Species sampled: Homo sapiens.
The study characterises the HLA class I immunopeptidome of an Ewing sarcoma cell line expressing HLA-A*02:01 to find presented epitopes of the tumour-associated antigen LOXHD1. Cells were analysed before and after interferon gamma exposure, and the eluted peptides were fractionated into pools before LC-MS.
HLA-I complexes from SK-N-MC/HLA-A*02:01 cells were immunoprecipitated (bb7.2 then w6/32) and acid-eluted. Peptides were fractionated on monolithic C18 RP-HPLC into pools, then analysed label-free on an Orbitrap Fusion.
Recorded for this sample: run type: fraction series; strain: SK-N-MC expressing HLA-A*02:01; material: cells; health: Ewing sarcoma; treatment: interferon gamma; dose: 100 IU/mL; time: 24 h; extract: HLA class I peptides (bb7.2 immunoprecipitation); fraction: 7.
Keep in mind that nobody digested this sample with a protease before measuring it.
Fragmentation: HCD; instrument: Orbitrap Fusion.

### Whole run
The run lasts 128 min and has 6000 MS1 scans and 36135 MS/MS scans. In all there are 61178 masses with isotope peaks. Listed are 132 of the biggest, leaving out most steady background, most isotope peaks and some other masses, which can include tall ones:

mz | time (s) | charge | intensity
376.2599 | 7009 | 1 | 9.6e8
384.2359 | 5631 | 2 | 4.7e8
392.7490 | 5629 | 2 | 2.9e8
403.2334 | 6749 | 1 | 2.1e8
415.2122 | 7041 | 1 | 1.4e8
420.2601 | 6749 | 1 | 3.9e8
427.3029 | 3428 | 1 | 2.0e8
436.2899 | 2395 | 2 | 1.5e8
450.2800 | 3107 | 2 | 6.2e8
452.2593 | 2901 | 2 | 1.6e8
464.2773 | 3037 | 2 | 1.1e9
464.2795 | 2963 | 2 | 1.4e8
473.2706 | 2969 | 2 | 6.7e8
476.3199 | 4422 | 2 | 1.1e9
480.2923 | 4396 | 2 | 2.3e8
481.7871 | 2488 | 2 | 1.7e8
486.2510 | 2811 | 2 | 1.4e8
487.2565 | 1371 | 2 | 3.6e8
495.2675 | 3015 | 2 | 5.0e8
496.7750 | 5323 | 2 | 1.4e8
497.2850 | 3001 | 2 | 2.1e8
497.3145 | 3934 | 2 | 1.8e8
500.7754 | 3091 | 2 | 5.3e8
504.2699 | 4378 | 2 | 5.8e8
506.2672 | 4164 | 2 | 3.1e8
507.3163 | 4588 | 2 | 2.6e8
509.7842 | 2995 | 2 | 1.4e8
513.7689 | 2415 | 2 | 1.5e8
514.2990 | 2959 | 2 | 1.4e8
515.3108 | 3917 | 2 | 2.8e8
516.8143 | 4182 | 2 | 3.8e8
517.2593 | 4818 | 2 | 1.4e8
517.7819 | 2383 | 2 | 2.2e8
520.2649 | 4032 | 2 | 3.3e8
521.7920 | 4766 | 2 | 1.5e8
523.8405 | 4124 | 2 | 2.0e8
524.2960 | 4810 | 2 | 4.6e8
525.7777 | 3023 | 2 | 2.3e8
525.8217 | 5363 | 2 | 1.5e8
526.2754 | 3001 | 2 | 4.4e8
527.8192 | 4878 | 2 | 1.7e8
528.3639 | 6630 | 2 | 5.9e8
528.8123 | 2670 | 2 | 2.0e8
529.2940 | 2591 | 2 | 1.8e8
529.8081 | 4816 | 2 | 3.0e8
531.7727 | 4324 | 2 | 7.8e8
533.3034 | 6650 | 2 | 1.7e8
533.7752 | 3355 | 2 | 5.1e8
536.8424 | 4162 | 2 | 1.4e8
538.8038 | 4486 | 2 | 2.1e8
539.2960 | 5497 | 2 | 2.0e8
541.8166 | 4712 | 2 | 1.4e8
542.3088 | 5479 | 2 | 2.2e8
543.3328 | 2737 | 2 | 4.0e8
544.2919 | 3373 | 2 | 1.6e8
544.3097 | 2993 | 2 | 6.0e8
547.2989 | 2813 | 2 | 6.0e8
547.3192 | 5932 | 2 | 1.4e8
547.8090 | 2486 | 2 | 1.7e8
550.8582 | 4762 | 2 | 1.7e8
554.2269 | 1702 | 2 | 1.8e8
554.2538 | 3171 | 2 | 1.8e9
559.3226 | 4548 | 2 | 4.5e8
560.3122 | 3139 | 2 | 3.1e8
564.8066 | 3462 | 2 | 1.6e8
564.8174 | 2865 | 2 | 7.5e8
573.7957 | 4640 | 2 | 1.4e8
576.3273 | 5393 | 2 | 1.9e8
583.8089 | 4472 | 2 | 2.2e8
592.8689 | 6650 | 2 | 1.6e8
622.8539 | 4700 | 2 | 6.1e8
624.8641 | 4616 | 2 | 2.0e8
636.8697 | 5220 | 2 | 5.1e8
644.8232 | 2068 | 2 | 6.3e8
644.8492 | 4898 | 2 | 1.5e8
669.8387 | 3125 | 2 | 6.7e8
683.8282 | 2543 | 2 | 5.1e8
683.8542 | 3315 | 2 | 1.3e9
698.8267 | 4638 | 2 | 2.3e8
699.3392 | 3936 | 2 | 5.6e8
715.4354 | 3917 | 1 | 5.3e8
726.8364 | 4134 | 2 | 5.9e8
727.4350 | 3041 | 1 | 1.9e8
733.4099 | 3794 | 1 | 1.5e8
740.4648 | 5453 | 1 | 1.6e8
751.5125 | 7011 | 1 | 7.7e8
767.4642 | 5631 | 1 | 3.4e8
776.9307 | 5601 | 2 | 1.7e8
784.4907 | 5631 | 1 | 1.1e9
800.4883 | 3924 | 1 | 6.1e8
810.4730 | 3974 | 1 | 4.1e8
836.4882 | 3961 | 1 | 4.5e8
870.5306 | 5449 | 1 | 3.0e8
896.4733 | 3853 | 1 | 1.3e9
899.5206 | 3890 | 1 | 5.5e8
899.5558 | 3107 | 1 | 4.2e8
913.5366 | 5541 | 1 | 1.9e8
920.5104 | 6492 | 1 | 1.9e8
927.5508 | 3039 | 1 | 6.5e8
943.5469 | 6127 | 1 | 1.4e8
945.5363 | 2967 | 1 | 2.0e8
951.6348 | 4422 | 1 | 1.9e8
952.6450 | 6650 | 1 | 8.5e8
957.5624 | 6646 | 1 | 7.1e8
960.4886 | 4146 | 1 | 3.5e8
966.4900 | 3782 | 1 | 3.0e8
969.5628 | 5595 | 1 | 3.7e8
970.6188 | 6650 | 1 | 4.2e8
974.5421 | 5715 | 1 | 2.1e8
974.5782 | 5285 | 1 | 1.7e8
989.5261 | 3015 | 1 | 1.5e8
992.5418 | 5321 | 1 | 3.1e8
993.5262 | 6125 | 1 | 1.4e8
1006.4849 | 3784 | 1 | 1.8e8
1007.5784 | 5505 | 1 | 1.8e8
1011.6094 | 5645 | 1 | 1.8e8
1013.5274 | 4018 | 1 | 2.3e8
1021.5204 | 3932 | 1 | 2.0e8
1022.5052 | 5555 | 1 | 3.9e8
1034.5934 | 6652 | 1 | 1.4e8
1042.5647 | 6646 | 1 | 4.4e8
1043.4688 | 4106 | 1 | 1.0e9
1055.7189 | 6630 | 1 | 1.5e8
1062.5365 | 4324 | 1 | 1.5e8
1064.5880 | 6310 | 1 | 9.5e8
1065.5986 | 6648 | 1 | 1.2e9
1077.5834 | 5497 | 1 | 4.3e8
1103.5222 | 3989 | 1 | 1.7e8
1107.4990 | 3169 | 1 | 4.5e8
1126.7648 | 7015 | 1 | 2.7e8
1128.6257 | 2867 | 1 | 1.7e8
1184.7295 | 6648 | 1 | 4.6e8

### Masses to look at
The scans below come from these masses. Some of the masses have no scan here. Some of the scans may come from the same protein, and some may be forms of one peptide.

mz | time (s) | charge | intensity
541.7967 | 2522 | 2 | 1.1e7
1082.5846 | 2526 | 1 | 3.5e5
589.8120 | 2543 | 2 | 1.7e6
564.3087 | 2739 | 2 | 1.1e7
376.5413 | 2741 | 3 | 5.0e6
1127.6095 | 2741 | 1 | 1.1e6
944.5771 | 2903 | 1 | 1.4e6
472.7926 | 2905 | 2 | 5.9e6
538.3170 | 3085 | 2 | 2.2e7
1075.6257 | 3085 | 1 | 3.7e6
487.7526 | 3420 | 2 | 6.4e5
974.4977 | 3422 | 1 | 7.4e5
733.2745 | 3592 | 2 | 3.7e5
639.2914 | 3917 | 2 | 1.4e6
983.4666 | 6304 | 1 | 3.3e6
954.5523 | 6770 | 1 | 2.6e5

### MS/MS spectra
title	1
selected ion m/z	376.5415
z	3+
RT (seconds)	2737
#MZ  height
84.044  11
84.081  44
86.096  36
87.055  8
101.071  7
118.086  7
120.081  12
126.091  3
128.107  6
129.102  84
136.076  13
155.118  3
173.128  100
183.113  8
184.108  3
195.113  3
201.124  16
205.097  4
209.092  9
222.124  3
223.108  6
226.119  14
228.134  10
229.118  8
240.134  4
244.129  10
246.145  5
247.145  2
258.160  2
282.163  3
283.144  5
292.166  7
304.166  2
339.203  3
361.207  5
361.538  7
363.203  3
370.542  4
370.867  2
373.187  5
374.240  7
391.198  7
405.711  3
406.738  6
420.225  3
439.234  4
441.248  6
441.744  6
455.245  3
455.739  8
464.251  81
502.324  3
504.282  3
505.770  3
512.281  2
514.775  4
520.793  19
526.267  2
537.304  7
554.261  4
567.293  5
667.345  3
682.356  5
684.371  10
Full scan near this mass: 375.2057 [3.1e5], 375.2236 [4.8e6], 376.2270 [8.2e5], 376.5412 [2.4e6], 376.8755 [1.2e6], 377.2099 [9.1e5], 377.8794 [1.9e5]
Labelled peaks: 118.086 y(1), 246.145 y(2), 374.240 y(3), 537.304 y(4), 684.371 y(5), 406.738 y(6)^2, 464.251 y(7)^2, 520.793 y(8)^2, 201.124 b(2), 441.744 b(7)^2, 505.770 b(8)^2, 228.134 y(2)-H2O, 229.118 y(2)-NH3, 667.345 y(5)-NH3, 455.245 y(7)-H2O^2, 455.739 y(7)-NH3^2, 512.281 y(8)-NH3^2, 183.113 b(2)-H2O, 173.128 a(2), 370.542 prec-H2O^3, 370.867 prec-NH3^3, 244.129 int(DK), 292.166 int(YK), 391.198 int(DKF), 420.225 int(YKQ), 439.234 int(KFY), 504.282 int(LDKF), 554.261 int(DKFY), 567.293 int(FYKQ), 84.044 imm(Q-NH3), 84.081 imm(K-NH3), 86.096 imm(L/I), 101.071 imm(Q), 120.081 imm(F), 136.076 imm(Y)
Suggested sequence: SLDKFYKQV
Confidence: 0.99
From: Dual specificity mitogen-activated protein kinase kinase 6 (MAP2K6, P52564)

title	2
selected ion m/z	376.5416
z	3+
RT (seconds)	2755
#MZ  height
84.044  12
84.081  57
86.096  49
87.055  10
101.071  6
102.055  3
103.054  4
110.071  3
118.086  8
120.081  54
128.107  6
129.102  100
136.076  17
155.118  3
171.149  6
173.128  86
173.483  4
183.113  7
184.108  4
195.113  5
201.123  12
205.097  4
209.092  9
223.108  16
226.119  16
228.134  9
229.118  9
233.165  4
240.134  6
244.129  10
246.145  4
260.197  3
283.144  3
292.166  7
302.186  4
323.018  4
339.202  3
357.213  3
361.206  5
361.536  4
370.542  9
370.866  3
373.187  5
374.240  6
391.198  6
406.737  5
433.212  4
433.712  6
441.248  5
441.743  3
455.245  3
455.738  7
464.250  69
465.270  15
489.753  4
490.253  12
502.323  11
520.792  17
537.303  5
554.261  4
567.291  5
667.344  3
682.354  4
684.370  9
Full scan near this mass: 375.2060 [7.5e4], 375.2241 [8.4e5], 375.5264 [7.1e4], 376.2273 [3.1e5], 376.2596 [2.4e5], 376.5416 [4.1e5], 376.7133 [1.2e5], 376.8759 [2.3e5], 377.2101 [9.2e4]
Same precursor as scan 1 and at about the same time. Recurring here: scan 1's y(1), y(2), y(3), y(4), y(5), y(6)^2, y(7)^2 and y(8)^2.
Labelled peaks: 118.086 y(1), 246.145 y(2), 374.240 y(3), 537.303 y(4), 684.370 y(5), 406.737 y(6)^2, 464.250 y(7)^2, 520.792 y(8)^2, 201.123 b(2), 441.743 b(7)^2, 228.134 y(2)-H2O, 229.118 y(2)-NH3, 357.213 y(3)-NH3, 667.344 y(5)-NH3, 455.245 y(7)-H2O^2, 455.738 y(7)-NH3^2, 183.113 b(2)-H2O, 173.128 a(2), 370.866 prec-NH3^3, 244.129 int(DK), 292.166 int(YK), 391.198 int(DKF), 554.261 int(DKFY), 567.291 int(FYKQ), 84.044 imm(Q-NH3), 84.081 imm(K-NH3), 86.096 imm(L/I), 101.071 imm(Q), 120.081 imm(F), 136.076 imm(Y)
Suggested sequence: SLDKFYKQV
Confidence: 0.99
From: Dual specificity mitogen-activated protein kinase kinase 6 (MAP2K6, P52564)

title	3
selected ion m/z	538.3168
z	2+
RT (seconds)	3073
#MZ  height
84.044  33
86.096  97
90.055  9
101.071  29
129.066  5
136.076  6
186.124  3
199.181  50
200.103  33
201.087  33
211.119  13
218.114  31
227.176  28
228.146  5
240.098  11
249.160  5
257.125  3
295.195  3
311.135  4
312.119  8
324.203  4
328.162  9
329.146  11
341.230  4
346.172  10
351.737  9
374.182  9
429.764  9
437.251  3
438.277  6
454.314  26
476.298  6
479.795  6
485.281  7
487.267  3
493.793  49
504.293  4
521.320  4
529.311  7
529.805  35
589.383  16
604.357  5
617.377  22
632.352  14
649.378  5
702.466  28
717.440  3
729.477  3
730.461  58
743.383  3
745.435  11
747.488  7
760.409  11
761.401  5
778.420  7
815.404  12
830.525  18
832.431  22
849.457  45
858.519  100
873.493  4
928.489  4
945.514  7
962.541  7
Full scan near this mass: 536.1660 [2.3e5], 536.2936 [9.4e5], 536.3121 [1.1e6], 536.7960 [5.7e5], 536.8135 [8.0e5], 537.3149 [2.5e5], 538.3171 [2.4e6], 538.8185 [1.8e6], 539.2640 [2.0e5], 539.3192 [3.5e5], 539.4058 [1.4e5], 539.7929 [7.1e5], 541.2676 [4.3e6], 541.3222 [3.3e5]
Labelled peaks: 90.055 y(1), 218.114 y(2), 346.172 y(3), 778.420 y(6), 849.457 y(7), 962.541 y(8), 227.176 b(2), 454.314 b(4), 617.377 b(5), 730.461 b(6), 858.519 b(7), 429.764 b(7)^2, 493.793 b(8)^2, 200.103 y(2)-H2O, 201.087 y(2)-NH3, 328.162 y(3)-H2O, 329.146 y(3)-NH3, 761.401 y(6)-NH3, 832.431 y(7)-NH3, 945.514 y(8)-NH3, 485.281 b(8)-NH3^2, 199.181 a(2), 589.383 a(5), 702.466 a(6), 830.525 a(7), 529.311 prec-H2O^2, 529.805 prec-NH3^2, 228.146 int(AR), 257.125 int(QQ), 341.230 int(LAR), 504.293 int(LARY), 84.044 imm(Q-NH3), 86.096 imm(L/I), 101.071 imm(Q), 136.076 imm(Y)
Suggested sequence: LLARYIQQA
Confidence: 0.99
From: Cholecystokinin (CCK, P06307)

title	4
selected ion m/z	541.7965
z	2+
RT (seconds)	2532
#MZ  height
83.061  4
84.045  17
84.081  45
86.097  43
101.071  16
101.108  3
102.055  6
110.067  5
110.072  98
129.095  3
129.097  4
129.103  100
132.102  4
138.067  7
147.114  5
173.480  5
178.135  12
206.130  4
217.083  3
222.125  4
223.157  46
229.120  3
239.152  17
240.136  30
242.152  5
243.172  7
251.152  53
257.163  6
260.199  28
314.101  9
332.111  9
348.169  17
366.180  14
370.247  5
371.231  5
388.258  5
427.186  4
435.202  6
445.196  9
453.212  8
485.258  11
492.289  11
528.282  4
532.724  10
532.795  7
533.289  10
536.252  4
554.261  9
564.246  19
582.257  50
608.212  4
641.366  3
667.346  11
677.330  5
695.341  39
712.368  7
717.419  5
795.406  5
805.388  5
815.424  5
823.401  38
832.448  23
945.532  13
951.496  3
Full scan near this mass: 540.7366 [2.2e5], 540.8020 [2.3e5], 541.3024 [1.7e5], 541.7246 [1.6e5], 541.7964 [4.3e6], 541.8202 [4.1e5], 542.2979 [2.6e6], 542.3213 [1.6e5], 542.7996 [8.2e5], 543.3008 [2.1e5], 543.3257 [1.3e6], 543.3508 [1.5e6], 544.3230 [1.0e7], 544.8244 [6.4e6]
Labelled peaks: 132.102 y(1), 260.199 y(2), 388.258 y(3), 717.419 y(6), 832.448 y(7), 945.532 y(8), 251.152 b(2), 366.180 b(3), 453.212 b(4), 582.257 b(5), 695.341 b(6), 823.401 b(7), 951.496 b(8), 243.172 y(2)-NH3, 370.247 y(3)-H2O, 371.231 y(3)-NH3, 815.424 y(7)-NH3, 435.202 b(4)-H2O, 564.246 b(5)-H2O, 677.330 b(6)-H2O, 805.388 b(7)-H2O, 223.157 a(2), 554.261 a(5), 667.346 a(6), 795.406 a(7), 532.795 prec-H2O^2, 533.289 prec-NH3^2, 217.083 int(SE), 229.120 int(LD), 242.152 int(IQ), 257.163 int(QK), 314.101 int(DSE-H2O), 332.111 int(DSE), 445.196 int(LDSE), 84.045 imm(E-H2O), 84.081 imm(K-NH3), 86.097 imm(L/I), 101.071 imm(Q), 101.108 imm(K), 102.055 imm(E), 110.072 imm(H)
Suggested sequence: HLDSEIQKL
Confidence: 0.99
From: Thioredoxin domain-containing protein 9 (TXNDC9, O14530)

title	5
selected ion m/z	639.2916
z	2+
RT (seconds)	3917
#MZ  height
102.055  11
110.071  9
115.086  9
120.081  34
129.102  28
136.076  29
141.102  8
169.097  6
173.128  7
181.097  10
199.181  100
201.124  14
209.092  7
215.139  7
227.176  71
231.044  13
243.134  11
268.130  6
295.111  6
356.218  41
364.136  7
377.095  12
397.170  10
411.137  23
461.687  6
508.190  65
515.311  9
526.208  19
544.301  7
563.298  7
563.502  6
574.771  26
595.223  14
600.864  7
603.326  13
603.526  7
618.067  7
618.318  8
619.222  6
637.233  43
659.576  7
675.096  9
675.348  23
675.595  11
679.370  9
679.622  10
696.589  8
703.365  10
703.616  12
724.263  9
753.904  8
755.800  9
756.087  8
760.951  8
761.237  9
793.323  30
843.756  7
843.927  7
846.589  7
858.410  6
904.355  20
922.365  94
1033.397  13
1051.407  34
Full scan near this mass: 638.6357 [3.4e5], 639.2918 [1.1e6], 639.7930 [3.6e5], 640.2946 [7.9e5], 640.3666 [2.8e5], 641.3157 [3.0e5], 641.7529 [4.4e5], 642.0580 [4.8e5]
Labelled peaks: none made
Suggested sequence: unknown

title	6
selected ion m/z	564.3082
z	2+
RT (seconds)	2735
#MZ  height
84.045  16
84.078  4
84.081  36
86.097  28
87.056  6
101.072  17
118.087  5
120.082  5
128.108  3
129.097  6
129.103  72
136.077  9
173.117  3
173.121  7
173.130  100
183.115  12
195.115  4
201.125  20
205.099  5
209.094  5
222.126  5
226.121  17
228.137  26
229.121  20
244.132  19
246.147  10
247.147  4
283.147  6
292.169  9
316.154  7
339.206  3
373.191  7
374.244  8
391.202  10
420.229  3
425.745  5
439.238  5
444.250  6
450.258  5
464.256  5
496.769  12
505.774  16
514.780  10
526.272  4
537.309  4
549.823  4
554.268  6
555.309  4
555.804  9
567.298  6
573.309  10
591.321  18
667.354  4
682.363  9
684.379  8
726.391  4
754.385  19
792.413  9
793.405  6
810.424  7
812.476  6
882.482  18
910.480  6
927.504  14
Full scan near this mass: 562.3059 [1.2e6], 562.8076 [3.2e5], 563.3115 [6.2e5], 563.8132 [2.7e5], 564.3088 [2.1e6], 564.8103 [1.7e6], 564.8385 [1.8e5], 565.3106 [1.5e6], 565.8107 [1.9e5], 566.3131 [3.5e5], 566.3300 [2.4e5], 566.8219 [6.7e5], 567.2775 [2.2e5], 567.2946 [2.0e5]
Same neutral mass as scan 1, in a different charge state and at about the same time. The peaks in common include that scan's b(2), b(8)^2, y(1), y(2), y(3), y(4), y(5) and y(7)^2.
Labelled peaks: 118.087 y(1), 246.147 y(2), 374.244 y(3), 537.309 y(4), 684.379 y(5), 812.476 y(6), 927.504 y(7), 464.256 y(7)^2, 201.125 b(2), 316.154 b(3), 444.250 b(4), 591.321 b(5), 754.385 b(6), 882.482 b(7), 505.774 b(8)^2, 228.137 y(2)-H2O, 229.121 y(2)-NH3, 667.354 y(5)-NH3, 910.480 y(7)-NH3, 183.115 b(2)-H2O, 573.309 b(5)-H2O, 496.769 b(8)-H2O^2, 173.130 a(2), 726.391 a(6), 555.309 prec-H2O^2, 555.804 prec-NH3^2, 244.132 int(DK), 292.169 int(YK), 391.202 int(DKF), 420.229 int(YKQ), 439.238 int(KFY), 554.268 int(DKFY), 567.298 int(FYKQ), 84.045 imm(Q-NH3), 84.081 imm(K-NH3), 86.097 imm(L/I), 101.072 imm(Q), 120.082 imm(F), 136.077 imm(Y)
Suggested sequence: SLDKFYKQV
Confidence: 0.99
From: Dual specificity mitogen-activated protein kinase kinase 6 (MAP2K6, P52564)

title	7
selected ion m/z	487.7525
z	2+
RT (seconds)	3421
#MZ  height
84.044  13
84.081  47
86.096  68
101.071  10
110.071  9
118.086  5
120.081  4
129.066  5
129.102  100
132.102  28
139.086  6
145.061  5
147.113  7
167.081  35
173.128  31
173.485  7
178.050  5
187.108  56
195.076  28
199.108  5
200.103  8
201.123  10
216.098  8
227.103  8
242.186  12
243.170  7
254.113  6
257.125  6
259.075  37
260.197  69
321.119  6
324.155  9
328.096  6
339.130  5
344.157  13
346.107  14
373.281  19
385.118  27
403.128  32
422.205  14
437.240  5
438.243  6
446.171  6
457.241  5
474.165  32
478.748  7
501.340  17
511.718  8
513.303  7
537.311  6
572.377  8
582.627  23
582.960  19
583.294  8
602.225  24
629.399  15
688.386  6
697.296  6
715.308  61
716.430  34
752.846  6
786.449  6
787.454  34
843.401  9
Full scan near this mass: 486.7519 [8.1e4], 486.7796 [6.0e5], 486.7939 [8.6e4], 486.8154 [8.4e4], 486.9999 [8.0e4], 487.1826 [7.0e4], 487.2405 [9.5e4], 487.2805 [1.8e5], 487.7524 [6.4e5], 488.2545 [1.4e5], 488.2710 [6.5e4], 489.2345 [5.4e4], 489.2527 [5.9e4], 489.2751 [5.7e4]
Labelled peaks: 132.102 y(1), 260.197 y(2), 373.281 y(3), 501.340 y(4), 572.377 y(5), 629.399 y(6), 716.430 y(7), 259.075 b(2), 346.107 b(3), 403.128 b(4), 474.165 b(5), 602.225 b(6), 715.308 b(7), 843.401 b(8), 422.205 b(8)^2, 242.186 y(2)-H2O, 243.170 y(2)-NH3, 195.076 b(2)-CH4SO, 328.096 b(3)-H2O, 339.130 b(4)-CH4SO, 385.118 b(4)-H2O, 697.296 b(7)-H2O, 84.044 a(1), 446.171 a(5), 478.748 prec-H2O^2, 129.066 int(GA), 145.061 int(SG), 200.103 int(AQ), 216.098 int(SGA), 257.125 int(GAQ), 344.157 int(SGAQ), 84.081 imm(K-NH3), 86.096 imm(L/I), 101.071 imm(Q)
Suggested sequence: (-17.03)-QM(+15.99)SGAQIKI
Confidence: 0.99
From: Poly(rC)-binding protein 2 (PCBP2, Q15366) (or a close relative)

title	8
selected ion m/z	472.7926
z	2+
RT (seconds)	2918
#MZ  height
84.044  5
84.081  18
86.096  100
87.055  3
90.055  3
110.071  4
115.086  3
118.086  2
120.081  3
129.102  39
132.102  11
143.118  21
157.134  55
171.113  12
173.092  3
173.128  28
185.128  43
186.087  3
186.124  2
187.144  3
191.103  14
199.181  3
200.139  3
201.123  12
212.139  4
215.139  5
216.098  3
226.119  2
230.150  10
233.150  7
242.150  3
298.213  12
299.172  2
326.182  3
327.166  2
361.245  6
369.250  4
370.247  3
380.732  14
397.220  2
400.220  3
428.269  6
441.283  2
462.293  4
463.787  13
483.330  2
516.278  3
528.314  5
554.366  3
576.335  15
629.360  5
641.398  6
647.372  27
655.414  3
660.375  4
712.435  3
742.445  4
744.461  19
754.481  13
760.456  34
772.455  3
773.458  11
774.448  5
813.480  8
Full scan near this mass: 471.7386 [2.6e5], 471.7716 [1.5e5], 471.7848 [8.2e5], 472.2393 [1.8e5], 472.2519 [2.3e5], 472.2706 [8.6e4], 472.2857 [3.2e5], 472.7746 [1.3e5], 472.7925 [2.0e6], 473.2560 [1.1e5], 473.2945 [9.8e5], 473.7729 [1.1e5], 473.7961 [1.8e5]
Labelled peaks: 132.102 y(1), 233.150 y(2), 361.245 y(3), 462.293 y(4), 576.335 y(5), 647.372 y(6), 760.456 y(7), 380.732 y(7)^2, 185.128 b(2), 298.213 b(3), 369.250 b(4), 712.435 b(7), 813.480 b(8), 215.139 y(2)-H2O, 629.360 y(6)-H2O, 742.445 y(7)-H2O, 428.269 y(8)-H2O^2, 157.134 a(2), 463.787 prec-H2O^2, 186.087 int(AN), 212.139 int(TK-H2O), 216.098 int(NT), 230.150 int(TK), 299.172 int(LAN), 400.220 int(LANT), 84.081 imm(K-NH3), 86.096 imm(L/I), 87.055 imm(N)
Suggested sequence: ALLANTKTL
Confidence: 0.99
From: Integrator complex subunit 2 (INTS2, Q9H0H0)

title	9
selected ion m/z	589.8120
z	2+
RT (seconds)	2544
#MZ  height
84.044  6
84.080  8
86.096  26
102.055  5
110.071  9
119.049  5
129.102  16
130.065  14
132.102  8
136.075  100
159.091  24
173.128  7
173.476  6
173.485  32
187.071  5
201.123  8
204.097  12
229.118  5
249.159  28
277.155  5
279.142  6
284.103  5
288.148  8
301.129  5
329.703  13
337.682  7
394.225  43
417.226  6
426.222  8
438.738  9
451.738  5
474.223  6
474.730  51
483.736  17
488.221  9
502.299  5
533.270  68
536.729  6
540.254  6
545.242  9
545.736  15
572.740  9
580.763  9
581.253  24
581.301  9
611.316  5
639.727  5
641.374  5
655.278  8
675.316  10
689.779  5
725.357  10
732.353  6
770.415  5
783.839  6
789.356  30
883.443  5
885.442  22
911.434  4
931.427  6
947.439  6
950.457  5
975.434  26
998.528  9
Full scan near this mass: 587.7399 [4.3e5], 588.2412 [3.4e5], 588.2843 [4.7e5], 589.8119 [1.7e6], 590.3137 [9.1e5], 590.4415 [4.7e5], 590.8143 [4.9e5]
Labelled peaks: none made
Suggested sequence: no reliable match

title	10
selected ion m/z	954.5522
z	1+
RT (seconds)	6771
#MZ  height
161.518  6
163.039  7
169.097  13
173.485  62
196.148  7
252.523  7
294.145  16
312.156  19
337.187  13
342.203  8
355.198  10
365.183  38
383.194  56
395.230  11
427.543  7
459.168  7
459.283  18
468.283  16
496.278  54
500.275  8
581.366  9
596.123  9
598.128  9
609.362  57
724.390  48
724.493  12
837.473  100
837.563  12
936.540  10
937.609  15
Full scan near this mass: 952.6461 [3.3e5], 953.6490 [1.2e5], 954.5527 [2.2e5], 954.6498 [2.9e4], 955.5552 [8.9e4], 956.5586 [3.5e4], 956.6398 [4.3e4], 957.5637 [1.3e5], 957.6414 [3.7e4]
Labelled peaks: 459.283 y(4), 312.156 b(3), 383.194 b(4), 496.278 b(5), 609.362 b(6), 724.390 b(7), 837.473 b(8), 365.183 b(4)-H2O, 355.198 a(4), 468.283 a(5), 581.366 a(6), 936.540 prec-H2O, 342.203 int(IID)
Suggested sequence: (-17.03)-QLSAIIDLV
Confidence: 0.99
From: Integrator complex subunit 2 (INTS2, Q9H0H0)

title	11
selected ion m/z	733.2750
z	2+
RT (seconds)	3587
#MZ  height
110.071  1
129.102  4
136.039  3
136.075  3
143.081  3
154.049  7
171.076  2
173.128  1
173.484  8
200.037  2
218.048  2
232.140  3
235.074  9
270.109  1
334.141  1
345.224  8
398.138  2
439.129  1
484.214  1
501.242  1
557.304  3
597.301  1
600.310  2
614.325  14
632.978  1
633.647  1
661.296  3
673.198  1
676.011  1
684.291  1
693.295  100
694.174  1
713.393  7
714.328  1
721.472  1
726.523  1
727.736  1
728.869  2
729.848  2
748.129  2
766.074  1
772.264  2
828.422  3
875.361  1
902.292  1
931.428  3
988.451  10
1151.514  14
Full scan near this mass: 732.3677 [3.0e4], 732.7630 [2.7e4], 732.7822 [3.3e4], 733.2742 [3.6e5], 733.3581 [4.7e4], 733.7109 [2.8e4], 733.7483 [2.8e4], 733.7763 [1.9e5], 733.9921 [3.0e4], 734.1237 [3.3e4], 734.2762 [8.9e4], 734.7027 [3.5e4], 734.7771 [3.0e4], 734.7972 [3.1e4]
Labelled peaks: none made
Suggested sequence: not identified

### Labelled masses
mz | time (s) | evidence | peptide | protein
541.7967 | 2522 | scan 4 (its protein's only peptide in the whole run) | HLDSEIQKL | TXNDC9 (rests on one peptide)
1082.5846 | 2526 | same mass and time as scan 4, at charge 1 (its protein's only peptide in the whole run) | HLDSEIQKL | TXNDC9 (rests on one peptide)
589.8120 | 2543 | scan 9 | unknown | -
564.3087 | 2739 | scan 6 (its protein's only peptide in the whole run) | SLDKFYKQV | MAP2K6 (rests on one peptide)
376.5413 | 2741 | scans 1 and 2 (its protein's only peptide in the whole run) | SLDKFYKQV | MAP2K6 (rests on one peptide)
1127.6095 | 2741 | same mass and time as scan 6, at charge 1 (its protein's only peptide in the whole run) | SLDKFYKQV | MAP2K6 (rests on one peptide)
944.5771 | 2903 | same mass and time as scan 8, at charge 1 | ALLANTKTL | INTS2
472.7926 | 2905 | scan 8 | ALLANTKTL | INTS2
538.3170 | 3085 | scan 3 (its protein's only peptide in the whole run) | LLARYIQQA | CCK (rests on one peptide)
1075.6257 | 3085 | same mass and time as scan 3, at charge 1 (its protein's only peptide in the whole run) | LLARYIQQA | CCK (rests on one peptide)
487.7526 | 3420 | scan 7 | (-17.03)-QM(+15.99)SGAQIKI | PCBP2 (or a close relative)
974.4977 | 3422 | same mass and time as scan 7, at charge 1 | (-17.03)-QM(+15.99)SGAQIKI | PCBP2 (or a close relative)
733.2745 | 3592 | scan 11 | unknown | -
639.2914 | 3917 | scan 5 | unknown | -
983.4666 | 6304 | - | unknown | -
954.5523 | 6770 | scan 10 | (-17.03)-QLSAIIDLV | INTS2

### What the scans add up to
- Scans 8 and 10: 2 peptides of Integrator complex subunit 2 (INTS2, Q9H0H0). These scans cover residues 491-499 and 661-669 of its 1204 residues.